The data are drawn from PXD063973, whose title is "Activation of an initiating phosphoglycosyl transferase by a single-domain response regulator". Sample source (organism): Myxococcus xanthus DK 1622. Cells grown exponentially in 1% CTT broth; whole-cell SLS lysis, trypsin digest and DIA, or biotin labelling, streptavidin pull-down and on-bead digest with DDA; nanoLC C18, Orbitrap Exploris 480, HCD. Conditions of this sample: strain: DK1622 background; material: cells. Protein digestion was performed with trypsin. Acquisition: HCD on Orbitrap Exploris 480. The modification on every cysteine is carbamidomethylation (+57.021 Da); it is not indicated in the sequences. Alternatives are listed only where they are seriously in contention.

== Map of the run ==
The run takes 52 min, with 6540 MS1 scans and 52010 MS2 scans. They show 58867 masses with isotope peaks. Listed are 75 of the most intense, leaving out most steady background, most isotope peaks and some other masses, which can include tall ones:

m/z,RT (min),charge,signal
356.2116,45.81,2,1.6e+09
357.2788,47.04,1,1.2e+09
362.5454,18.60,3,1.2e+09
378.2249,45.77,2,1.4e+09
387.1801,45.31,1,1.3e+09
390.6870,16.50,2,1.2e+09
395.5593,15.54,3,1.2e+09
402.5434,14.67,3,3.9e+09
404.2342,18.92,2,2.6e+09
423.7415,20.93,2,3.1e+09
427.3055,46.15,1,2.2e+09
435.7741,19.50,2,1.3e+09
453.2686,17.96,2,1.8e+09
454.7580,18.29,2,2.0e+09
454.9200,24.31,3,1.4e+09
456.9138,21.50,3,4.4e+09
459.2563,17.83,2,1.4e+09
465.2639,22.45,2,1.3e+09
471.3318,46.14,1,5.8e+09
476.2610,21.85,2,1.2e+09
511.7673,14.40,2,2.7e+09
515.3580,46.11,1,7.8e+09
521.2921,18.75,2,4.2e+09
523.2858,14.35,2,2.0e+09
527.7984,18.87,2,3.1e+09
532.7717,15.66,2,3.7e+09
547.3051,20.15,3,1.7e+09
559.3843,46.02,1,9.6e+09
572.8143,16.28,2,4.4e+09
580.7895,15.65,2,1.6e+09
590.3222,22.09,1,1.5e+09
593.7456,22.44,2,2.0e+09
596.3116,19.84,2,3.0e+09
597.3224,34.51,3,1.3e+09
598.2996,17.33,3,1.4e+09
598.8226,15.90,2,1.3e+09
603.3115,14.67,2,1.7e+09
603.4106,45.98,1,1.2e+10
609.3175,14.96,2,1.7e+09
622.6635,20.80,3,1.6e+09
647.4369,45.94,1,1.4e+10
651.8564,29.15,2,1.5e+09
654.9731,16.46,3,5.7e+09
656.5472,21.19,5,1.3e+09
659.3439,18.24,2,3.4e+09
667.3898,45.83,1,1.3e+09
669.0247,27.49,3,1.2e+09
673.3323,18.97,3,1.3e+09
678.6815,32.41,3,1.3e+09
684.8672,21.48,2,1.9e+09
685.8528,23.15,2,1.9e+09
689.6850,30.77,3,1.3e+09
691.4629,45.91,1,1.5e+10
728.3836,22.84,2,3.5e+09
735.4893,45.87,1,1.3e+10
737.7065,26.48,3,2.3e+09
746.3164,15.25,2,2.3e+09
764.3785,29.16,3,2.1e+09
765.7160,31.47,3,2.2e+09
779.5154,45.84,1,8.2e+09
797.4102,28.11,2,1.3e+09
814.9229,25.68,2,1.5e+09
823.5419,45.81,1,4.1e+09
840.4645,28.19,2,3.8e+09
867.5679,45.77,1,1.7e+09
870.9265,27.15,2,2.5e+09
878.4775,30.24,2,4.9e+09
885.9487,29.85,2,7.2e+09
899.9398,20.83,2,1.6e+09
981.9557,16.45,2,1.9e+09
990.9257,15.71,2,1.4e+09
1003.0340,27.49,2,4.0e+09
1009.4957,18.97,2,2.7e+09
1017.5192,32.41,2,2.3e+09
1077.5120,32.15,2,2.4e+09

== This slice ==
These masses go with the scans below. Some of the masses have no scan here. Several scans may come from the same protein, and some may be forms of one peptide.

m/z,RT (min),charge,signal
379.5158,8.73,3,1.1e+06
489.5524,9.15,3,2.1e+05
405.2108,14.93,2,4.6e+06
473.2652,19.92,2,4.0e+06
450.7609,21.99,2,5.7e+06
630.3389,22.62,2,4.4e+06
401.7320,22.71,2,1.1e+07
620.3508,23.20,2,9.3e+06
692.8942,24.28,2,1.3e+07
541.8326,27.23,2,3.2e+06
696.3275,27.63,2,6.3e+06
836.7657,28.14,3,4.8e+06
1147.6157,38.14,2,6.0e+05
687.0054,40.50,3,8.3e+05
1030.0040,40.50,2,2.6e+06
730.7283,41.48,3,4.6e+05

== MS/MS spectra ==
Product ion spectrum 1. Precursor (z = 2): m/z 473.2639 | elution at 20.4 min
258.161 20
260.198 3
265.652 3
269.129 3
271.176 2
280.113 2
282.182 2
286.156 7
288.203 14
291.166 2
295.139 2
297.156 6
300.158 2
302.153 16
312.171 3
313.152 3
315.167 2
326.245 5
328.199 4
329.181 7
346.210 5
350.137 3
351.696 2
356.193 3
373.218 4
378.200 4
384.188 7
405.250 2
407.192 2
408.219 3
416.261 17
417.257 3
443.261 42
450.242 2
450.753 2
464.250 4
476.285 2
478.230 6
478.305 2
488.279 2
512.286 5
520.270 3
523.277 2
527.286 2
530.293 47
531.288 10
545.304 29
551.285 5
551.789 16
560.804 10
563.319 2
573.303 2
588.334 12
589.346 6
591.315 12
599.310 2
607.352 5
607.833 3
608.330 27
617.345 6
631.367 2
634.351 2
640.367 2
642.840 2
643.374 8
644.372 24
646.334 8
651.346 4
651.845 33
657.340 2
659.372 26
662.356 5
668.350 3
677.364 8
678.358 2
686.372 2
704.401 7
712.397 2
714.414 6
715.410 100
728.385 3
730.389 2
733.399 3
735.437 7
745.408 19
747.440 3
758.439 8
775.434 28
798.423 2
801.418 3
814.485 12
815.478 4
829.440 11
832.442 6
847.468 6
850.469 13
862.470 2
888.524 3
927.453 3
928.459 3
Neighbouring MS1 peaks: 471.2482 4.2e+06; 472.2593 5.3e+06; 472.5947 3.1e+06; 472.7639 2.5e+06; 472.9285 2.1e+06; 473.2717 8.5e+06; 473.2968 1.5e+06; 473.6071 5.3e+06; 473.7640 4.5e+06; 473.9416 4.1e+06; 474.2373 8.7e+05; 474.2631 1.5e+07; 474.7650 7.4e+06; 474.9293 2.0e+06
Candidates:
1. MVAVEGLAR, 0.95
Assignments: 416.261 [y4], 545.304 [y5 +E], 644.372 [y6 +V], 715.410 [y7 +A], 814.485 [y8 +V], 302.153 [b3 +MVA], 300.158 [int AVE]
Likely co-fragmented peptide: LALKYDAISPQAK (3+, m/z 473.27): 346.210 [y3], 443.261 [y4], 530.293 [y5], 643.374 [y6], 704.401 [b6], 714.414 [y7], 775.434 [b7], 829.440 [y8], 888.524 [b8]

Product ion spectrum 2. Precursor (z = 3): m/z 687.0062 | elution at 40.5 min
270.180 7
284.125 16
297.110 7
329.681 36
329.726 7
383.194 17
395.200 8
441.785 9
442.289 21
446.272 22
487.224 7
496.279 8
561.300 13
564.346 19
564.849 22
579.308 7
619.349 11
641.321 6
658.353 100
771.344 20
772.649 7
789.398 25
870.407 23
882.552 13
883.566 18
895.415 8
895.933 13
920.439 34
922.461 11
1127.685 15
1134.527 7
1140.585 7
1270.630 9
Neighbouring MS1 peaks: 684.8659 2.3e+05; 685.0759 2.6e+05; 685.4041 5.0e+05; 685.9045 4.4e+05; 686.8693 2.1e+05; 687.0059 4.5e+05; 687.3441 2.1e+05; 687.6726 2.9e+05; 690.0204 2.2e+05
Candidates:
1. GLVPDAVLCDVMMPDLTGR, 0.90
Assignments: 446.272 [y4], 561.300 [y5 +D], 658.353 [y6 +P], 329.681 [y6^2+], 789.398 [y7 +M], 395.200 [y7^2+], 920.439 [y8 +M], 1134.527 [y10 +DV], 895.415 [y16^2+], 270.180 [b3 +GLV], 1270.630 [b12], 641.321 [y6-NH3], 284.125 [int PDA], 383.194 [int VPDA], 496.279 [int PDAVL]

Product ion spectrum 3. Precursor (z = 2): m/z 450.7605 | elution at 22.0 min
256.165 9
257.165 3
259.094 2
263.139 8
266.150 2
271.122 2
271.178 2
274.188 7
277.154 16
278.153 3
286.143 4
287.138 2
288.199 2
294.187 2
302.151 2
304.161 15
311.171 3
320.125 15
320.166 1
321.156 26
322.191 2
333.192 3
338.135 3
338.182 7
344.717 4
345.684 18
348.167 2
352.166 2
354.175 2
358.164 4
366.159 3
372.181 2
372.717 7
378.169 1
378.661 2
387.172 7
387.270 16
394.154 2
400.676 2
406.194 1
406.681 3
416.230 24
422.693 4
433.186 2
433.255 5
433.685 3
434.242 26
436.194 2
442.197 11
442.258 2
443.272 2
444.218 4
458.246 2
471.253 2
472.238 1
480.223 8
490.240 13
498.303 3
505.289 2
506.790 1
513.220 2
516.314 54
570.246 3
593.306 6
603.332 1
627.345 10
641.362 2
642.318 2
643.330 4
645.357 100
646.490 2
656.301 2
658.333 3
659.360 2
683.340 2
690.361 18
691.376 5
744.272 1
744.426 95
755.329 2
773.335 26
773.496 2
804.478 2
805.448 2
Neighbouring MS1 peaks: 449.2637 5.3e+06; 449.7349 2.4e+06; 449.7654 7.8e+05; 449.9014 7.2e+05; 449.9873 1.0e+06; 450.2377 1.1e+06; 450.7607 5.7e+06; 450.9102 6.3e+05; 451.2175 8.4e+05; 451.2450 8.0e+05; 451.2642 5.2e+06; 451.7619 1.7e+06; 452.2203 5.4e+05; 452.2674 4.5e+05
Candidates:
1. GVVEELVR, 0.99
Assignments: 274.188 [y2 +VR], 387.270 [y3 +L], 516.314 [y4 +E], 645.357 [y5 +E], 744.426 [y6 +V], 372.717 [y6^2+], 256.165 [b3 +GVV], 257.165 [y2-NH3], 498.303 [y4-H2O], 259.094 [int EE], 358.164 [int VEE]

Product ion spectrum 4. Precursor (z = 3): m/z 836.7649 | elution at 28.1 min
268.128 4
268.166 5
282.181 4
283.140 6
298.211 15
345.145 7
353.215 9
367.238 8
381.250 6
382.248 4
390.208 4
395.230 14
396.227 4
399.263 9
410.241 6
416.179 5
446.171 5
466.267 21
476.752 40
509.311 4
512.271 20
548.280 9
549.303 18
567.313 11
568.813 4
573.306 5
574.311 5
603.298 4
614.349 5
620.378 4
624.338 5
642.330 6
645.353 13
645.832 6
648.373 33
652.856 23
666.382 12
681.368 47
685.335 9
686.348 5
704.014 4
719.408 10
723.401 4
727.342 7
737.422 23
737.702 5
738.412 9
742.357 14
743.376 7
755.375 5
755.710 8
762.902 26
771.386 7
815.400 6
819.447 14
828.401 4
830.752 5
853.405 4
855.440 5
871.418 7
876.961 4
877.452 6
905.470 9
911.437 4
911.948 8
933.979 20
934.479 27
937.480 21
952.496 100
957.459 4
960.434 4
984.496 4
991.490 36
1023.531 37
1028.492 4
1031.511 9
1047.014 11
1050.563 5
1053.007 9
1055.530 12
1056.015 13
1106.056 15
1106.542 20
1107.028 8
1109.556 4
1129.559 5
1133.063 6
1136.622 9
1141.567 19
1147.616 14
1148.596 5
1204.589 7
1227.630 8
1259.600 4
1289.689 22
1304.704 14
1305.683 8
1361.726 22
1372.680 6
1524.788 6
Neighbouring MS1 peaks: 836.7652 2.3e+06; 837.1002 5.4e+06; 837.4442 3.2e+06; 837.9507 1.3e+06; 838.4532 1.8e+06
Candidates:
1. LLATQDGGDLYGPALAPLGHASGASR, 0.99
Assignments: 390.208 [y4], 548.280 [y6 +AS], 685.335 [y7 +H], 742.357 [y8 +G], 855.440 [y9 +L], 952.496 [y10 +P], 476.752 [y10^2+], 1023.531 [y11 +A], 512.271 [y11^2+], 1136.622 [y12 +L], 568.813 [y12^2+], 1304.704 [y14 +PA], 652.856 [y14^2+], 1361.726 [y15 +G], 681.368 [y15^2+], 1524.788 [y16 +Y], 762.902 [y16^2+], 819.447 [y17^2+ +L], 876.961 [y18^2+ +D], 905.470 [y19^2+ +G], 933.979 [y20^2+ +G], 991.490 [y21^2+ +D], 1055.530 [y22^2+ +Q], 1106.056 [y23^2+ +T], 737.702 [y23^3+], 1141.567 [y24^2+ +A], 298.211 [b3 +LLA], 399.263 [b4 +T], 871.418 [b9], 984.496 [b10 +L], 1204.589 [b12 +YG], 1372.680 [b14 +PA], 934.479 [y10-H2O], 1047.014 [y22-NH3^2+], 1133.063 [y24-NH3^2+], 381.250 [b4-H2O], 509.311 [b5-H2O], 624.338 [b6-H2O], 853.405 [b9-H2O], 1129.559 [b11-H2O], 830.752 [precursor-H2O^3+], 268.166 [int PLG], 282.181 [int PAL], 416.179 [int ATQD]

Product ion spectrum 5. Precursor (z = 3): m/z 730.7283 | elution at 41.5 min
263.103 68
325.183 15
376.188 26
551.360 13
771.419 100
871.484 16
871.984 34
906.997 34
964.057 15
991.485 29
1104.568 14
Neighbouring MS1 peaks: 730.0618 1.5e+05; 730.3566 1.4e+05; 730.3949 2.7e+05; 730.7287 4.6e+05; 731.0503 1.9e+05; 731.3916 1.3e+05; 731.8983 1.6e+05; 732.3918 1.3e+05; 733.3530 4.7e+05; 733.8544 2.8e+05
Candidates:
1. DFLASIPNLLLEKPFDEAR isolated at M+2, 0.90
Assignments: 991.485 [y8], 1104.568 [y9 +L], 771.419 [y13^2+], 871.484 [y15^2+ +SI], 906.997 [y16^2+ +A], 263.103 [b2 +DF], 376.188 [b3 +L], 871.984 [y15^2+ isotope]

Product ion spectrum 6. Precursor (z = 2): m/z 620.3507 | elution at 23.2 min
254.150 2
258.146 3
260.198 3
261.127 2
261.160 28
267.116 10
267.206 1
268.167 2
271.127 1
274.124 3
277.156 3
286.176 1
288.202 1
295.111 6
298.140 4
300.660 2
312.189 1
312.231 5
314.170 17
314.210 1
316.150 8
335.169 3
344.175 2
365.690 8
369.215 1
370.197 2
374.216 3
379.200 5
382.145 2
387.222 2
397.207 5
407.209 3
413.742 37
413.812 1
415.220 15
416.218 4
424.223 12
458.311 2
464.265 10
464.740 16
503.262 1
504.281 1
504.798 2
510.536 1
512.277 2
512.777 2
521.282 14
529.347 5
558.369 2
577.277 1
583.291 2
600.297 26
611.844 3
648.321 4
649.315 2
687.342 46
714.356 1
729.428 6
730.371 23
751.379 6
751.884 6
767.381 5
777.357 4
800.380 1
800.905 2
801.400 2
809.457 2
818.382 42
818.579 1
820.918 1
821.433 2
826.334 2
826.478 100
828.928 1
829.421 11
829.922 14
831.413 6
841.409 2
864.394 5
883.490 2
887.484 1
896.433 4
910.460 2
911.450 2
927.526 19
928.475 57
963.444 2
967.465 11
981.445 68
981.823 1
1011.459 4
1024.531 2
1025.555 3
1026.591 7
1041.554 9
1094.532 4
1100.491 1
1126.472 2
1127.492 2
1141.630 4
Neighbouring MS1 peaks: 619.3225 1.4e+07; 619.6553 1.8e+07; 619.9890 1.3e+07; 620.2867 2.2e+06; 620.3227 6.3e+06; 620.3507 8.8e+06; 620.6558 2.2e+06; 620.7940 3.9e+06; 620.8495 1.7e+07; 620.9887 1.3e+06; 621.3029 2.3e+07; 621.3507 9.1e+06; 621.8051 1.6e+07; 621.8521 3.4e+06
Candidates:
1. VVLPTPETVER, 0.99
Assignments: 504.281 [y4], 730.371 [y6 +PE], 365.690 [y6^2+], 831.413 [y7 +T], 416.218 [y7^2+], 928.475 [y8 +P], 464.740 [y8^2+], 1041.554 [y9 +L], 521.282 [y9^2+], 312.231 [b3 +VVL], 407.209 [y7-H2O^2+], 910.460 [y8-H2O], 911.450 [y8-NH3], 1024.531 [y9-NH3], 512.277 [y9-H2O^2+], 512.777 [y9-NH3^2+], 611.844 [precursor-NH3^2+]
Likely co-fragmented peptide: FLYMSPEQAR (2+, m/z 621.30): 261.160 [b2], 374.216 [y3], 424.223 [b3], 687.342 [y6], 818.382 [y7], 981.445 [y8], 1094.532 [y9]

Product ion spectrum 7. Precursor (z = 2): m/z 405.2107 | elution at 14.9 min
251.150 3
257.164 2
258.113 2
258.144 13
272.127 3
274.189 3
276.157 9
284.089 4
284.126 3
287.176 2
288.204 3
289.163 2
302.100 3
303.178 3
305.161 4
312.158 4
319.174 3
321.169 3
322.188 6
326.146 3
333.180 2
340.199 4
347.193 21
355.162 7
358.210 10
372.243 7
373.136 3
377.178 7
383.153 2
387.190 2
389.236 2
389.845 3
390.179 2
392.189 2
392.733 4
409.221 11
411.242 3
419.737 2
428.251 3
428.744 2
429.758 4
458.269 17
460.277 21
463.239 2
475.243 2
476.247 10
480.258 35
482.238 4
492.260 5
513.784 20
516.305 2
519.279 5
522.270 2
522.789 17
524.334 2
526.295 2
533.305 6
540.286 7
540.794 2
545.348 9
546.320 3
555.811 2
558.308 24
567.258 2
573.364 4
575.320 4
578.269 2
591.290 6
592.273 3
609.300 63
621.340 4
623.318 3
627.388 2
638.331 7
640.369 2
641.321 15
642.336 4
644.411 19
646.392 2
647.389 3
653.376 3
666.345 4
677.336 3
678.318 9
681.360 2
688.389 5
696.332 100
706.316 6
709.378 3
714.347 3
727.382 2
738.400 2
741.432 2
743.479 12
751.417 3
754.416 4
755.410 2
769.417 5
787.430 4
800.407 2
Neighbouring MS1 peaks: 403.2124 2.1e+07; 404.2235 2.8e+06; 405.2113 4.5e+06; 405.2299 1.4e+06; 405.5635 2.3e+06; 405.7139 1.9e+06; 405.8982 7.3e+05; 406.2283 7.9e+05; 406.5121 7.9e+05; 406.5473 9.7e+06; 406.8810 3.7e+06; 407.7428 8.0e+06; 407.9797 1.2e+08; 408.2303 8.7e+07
Candidates:
1. LSEASFR, 0.99
Assignments: 322.188 [y2 +FR], 409.221 [y3 +S], 480.258 [y4 +A], 609.300 [y5 +E], 696.332 [y6 +S], 305.161 [y2-NH3], 392.189 [y3-NH3], 591.290 [y5-H2O], 592.273 [y5-NH3], 678.318 [y6-H2O], 312.158 [b3-H2O]

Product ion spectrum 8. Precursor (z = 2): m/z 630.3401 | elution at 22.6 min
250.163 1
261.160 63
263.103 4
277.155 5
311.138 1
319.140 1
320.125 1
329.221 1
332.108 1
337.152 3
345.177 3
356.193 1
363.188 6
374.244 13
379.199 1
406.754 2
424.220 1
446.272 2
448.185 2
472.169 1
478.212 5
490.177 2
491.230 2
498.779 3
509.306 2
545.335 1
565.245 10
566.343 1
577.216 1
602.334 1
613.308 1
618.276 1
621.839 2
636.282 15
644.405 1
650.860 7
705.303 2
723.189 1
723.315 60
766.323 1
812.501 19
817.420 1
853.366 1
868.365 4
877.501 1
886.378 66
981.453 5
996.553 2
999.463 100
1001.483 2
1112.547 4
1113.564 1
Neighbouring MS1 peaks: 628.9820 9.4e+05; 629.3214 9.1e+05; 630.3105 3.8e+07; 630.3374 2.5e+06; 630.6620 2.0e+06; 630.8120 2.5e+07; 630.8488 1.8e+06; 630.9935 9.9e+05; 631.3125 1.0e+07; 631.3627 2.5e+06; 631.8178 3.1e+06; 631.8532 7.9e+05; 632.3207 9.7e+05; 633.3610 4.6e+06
Candidates:
1. FDGQPAVVSIAR, 0.90
Assignments: 446.272 [y4], 644.405 [y6 +VV], 812.501 [y8 +PA], 406.754 [y8^2+], 263.103 [b2 +FD], 320.125 [b3 +G], 448.185 [b4 +Q]
Likely co-fragmented peptide: FILYSASDESK (2+, m/z 630.31): 261.160 [b2], 363.188 [y3], 374.244 [b3], 478.212 [y4], 565.245 [y5], 636.282 [y6], 723.315 [y7], 886.378 [y8], 999.463 [y9], 1112.547 [y10]

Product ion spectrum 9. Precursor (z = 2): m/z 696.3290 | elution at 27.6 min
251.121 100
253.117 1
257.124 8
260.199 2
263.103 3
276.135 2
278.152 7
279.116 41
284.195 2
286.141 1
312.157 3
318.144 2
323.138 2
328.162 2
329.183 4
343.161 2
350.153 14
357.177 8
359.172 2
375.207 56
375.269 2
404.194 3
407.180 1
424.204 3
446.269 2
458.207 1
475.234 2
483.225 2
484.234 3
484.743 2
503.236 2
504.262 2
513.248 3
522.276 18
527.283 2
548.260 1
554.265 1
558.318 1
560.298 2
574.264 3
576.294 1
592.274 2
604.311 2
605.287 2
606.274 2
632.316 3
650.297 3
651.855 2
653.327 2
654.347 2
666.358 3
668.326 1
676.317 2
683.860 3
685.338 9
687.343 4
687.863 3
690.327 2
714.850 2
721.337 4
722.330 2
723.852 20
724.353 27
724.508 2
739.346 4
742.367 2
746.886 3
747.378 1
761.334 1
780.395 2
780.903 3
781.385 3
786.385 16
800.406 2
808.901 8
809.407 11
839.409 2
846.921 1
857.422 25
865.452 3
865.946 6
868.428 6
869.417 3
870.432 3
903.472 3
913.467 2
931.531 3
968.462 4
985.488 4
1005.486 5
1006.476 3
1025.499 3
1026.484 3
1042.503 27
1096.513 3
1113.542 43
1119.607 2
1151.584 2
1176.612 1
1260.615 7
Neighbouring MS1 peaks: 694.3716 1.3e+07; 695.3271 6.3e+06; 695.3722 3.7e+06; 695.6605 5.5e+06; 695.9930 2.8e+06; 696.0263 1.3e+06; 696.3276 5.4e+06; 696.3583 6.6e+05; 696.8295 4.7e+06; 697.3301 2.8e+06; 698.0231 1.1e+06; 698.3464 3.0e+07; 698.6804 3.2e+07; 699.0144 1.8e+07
Candidates:
1. MFAGQATYFPMK, 0.99
Assignments: 278.152 [y2 +MK], 375.207 [y3 +P], 522.276 [y4 +F], 685.338 [y5 +Y], 786.385 [y6 +T], 857.422 [y7 +A], 985.488 [y8 +Q], 1042.503 [y9 +G], 1113.542 [y10 +A], 1260.615 [y11 +F], 279.116 [b2 +MF], 350.153 [b3 +A], 407.180 [b4 +G], 606.274 [b6 +QA], 504.262 [y4-H2O], 839.409 [y7-H2O], 968.462 [y8-NH3], 484.234 [y8-H2O^2+], 513.248 [y9-NH3^2+], 251.121 [a2], 257.124 [int AGQ], 276.135 [int FAG], 328.162 [int AGQA], 404.194 [int FAGQ], 483.225 [int ATYF]

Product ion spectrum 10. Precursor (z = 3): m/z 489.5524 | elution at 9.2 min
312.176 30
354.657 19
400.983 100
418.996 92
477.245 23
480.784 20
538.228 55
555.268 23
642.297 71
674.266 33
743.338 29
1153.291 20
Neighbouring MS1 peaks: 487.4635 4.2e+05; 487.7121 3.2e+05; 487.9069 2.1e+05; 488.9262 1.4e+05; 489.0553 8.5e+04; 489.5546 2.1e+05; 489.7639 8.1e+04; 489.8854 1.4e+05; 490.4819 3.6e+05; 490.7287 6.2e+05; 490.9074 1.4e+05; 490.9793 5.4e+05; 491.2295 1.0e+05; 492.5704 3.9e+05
Candidates:
1. HSTPDWTSNEHR, 0.90
Assignments: 312.176 [y2 +HR], 555.268 [y4 +NE], 642.297 [y5 +S], 743.338 [y6 +T], 538.228 [b5]

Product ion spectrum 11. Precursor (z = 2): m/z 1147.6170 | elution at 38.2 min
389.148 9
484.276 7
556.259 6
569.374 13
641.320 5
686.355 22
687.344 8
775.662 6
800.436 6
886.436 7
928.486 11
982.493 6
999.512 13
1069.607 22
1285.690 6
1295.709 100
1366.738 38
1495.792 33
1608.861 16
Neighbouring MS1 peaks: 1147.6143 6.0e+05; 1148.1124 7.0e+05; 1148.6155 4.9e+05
Candidates:
1. ALMEQLLEAPEPFQGAPVVVR, 0.90
Assignments: 569.374 [y5], 1069.607 [y10], 1295.709 [y12 +PE], 1366.738 [y13 +A], 1495.792 [y14 +E], 1608.861 [y15 +L], 686.355 [b6], 928.486 [b8 +LE], 999.512 [b9 +A], 982.493 [b9-NH3], 389.148 [int MEQ], 484.276 [int EQLL]

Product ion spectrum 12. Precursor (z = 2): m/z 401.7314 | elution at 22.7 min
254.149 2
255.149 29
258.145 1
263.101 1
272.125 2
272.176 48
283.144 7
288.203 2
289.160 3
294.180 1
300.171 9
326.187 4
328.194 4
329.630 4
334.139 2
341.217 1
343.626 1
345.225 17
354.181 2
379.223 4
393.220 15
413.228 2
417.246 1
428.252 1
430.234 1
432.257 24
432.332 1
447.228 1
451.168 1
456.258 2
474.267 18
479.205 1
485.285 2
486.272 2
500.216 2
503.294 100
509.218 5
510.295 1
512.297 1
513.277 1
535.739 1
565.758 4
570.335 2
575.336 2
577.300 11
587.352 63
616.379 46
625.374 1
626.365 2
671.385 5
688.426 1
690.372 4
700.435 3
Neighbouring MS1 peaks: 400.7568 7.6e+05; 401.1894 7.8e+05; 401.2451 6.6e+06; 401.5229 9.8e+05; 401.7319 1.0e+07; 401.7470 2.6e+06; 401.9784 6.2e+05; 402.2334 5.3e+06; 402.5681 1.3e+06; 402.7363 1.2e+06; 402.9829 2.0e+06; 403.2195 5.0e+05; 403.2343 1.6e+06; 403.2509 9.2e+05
Candidates:
1. WLASLGR, 0.98
Assignments: 345.225 [y3 +LGR], 432.257 [y4 +S], 503.294 [y5 +A], 616.379 [y6 +L], 300.171 [b2 +WL], 328.194 [y3-NH3], 485.285 [y5-H2O], 486.272 [y5-NH3], 272.176 [a2], 393.220 [precursor-NH3^2+], 258.145 [int SLG]

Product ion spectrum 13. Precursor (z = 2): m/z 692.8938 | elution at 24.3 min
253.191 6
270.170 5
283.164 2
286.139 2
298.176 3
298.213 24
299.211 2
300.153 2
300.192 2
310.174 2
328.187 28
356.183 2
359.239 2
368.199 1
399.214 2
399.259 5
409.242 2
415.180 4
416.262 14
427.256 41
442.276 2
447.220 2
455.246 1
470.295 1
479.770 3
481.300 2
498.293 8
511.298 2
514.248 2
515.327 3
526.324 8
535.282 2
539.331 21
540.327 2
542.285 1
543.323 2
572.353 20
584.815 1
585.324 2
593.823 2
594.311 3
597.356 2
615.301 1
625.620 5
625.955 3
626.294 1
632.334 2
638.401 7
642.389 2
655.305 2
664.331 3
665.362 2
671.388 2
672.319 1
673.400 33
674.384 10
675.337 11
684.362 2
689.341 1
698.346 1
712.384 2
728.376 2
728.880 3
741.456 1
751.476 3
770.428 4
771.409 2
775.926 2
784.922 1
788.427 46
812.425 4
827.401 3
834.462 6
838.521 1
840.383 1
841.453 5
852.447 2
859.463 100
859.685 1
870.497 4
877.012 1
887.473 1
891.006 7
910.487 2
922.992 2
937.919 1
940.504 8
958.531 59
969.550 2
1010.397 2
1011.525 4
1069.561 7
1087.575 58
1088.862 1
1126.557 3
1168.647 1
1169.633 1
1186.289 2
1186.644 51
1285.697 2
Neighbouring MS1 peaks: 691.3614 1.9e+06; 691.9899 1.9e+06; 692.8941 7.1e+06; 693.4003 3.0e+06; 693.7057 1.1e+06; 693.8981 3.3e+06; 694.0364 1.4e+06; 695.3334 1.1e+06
Candidates:
1. VVVEVADTGVGIAR, 0.99
Assignments: 359.239 [y3 +IAR], 416.262 [y4 +G], 515.327 [y5 +V], 572.353 [y6 +G], 673.400 [y7 +T], 788.427 [y8 +D], 859.463 [y9 +A], 958.531 [y10 +V], 479.770 [y10^2+], 1087.575 [y11 +E], 1186.644 [y12 +V], 593.823 [y12^2+], 298.213 [b3 +VVV], 427.256 [b4 +E], 526.324 [b5 +V], 597.356 [b6 +A], 712.384 [b7 +D], 841.453 [y9-H2O], 1069.561 [y11-H2O], 535.282 [y11-H2O^2+], 584.815 [y12-H2O^2+], 409.242 [b4-H2O], 852.447 [b9-H2O], 399.259 [a4], 286.139 [int VAD], 300.153 [int EVA], 310.174 [int VVE-H2O], 328.187 [int VVE], 415.180 [int EVAD]
Likely co-fragmented peptide: LQDRQDALADNSLVPPVAR (3+, m/z 693.37): 442.276 [y4], 539.331 [y5], 638.401 [y6], 827.401 [b7], 1011.525 [b9]

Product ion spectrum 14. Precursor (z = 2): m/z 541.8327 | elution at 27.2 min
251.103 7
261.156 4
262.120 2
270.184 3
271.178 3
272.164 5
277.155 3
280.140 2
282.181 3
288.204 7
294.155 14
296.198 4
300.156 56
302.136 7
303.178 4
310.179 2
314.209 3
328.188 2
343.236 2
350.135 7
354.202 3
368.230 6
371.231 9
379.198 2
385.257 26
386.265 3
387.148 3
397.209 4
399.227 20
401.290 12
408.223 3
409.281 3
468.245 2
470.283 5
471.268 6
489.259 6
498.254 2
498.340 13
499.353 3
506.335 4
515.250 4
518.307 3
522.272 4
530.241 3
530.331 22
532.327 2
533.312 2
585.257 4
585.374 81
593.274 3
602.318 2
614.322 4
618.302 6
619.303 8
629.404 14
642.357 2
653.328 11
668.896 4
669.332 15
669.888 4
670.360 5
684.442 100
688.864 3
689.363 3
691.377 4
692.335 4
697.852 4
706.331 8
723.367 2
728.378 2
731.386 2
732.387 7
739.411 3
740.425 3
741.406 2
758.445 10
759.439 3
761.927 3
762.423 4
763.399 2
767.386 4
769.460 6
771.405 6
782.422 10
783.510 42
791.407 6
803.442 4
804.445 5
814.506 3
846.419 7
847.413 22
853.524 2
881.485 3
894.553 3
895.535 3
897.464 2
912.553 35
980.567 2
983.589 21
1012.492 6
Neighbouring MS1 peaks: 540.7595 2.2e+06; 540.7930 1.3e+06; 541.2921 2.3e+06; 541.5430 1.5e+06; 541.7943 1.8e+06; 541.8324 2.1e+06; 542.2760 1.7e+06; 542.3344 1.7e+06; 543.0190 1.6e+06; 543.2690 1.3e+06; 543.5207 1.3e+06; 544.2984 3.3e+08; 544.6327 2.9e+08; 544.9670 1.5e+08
Candidates:
1. VAEVVSLPLR, 0.99
Assignments: 288.204 [y2 +LR], 385.257 [y3 +P], 498.340 [y4 +L], 585.374 [y5 +S], 684.442 [y6 +V], 783.510 [y7 +V], 912.553 [y8 +E], 983.589 [y9 +A], 300.156 [b3 +VAE], 399.227 [b4 +V], 271.178 [y2-NH3], 368.230 [y3-NH3], 895.535 [y8-NH3], 272.164 [a3], 371.231 [a4], 310.179 [int EVV-H2O], 328.188 [int EVV]
Likely co-fragmented peptide: VGHPSDVVKVGDDVEVEILR (4+, m/z 541.29): 294.155 [b3], 401.290 [y3], 530.331 [y4], 629.404 [y5], 692.335 [b7], 758.445 [y6], 791.407 [b8]

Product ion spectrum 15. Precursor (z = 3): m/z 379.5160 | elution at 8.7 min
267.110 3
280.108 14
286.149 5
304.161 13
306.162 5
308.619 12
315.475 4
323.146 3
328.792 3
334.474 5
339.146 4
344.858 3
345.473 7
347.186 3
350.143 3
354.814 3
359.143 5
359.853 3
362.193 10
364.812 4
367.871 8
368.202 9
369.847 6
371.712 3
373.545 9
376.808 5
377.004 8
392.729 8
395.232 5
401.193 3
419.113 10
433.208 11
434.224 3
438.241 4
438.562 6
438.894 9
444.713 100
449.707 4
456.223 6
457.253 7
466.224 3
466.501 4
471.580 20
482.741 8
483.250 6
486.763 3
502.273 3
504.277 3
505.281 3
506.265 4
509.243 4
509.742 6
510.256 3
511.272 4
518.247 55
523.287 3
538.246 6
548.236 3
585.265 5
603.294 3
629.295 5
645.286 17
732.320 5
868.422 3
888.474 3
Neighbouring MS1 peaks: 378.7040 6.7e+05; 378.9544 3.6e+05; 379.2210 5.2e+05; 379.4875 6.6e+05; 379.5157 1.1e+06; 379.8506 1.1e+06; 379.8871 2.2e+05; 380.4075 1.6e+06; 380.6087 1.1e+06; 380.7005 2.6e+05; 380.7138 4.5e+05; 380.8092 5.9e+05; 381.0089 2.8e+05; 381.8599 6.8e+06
Candidates:
1. TFSRPDEER, 0.99
Assignments: 304.161 [y2 +ER], 433.208 [y3 +E], 548.236 [y4 +D], 645.286 [y5 +P], 323.146 [y5^2+], 401.193 [y6^2+ +R], 444.713 [y7^2+ +S], 518.247 [y8^2+ +F], 286.149 [y2-H2O], 509.243 [y8-H2O^2+], 509.742 [y8-NH3^2+], 456.223 [int SRPD]

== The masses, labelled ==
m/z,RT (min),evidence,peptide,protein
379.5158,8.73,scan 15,TFSRPDEER,histidine kinase (Q1DFU6)
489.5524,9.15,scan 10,HSTPDWTSNEHR,histidine kinase (Q1DFU6)
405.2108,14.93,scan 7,LSEASFR,histidine kinase (Q1DFU6)
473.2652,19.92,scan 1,MVAVEGLAR,histidine kinase (Q1DFU6)
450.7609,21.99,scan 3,GVVEELVR,histidine kinase (Q1DFU6)
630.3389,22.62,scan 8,FDGQPAVVSIAR,histidine kinase (Q1DFU6)
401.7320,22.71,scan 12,WLASLGR,secY
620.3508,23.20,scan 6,VVLPTPETVER,histidine kinase (Q1DFU6)
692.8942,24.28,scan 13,VVVEVADTGVGIAR,histidine kinase (Q1DFU6)
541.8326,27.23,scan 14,VAEVVSLPLR,histidine kinase (Q1DFU6)
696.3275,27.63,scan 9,MFAGQATYFPMK,secY
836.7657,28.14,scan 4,LLATQDGGDLYGPALAPLGHASGASR,histidine kinase (Q1DFU6)
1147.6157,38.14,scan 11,ALMEQLLEAPEPFQGAPVVVR,histidine kinase (Q1DFU6)
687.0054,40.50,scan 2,GLVPDAVLCDVMMPDLTGR,histidine kinase (Q1DFU6)
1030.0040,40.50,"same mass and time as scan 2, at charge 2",GLVPDAVLCDVMMPDLTGR,histidine kinase (Q1DFU6)
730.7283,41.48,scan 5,DFLASIPNLLLEKPFDEAR isolated at M+2,histidine kinase (Q1DFU6)

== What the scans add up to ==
- Scans 1, 2, 3, 4, 5, 6, 7, 8, 10, 11, 13, 14 and 15: 13 peptides of histidine kinase (MXAN_0195, Q1DFU6). These scans cover residues 20-31, 169-194, 393-413, 438-446, 460-466, 541-562, 661-669, 750-763, 815-825, 882-900, 931-949 and 952-959 of its 967 residues.
- Scans 9 and 12: 2 peptides of Protein translocase subunit SecY (secY, Q1D755). These scans cover residues 136-142 and 263-274 of its 448 residues.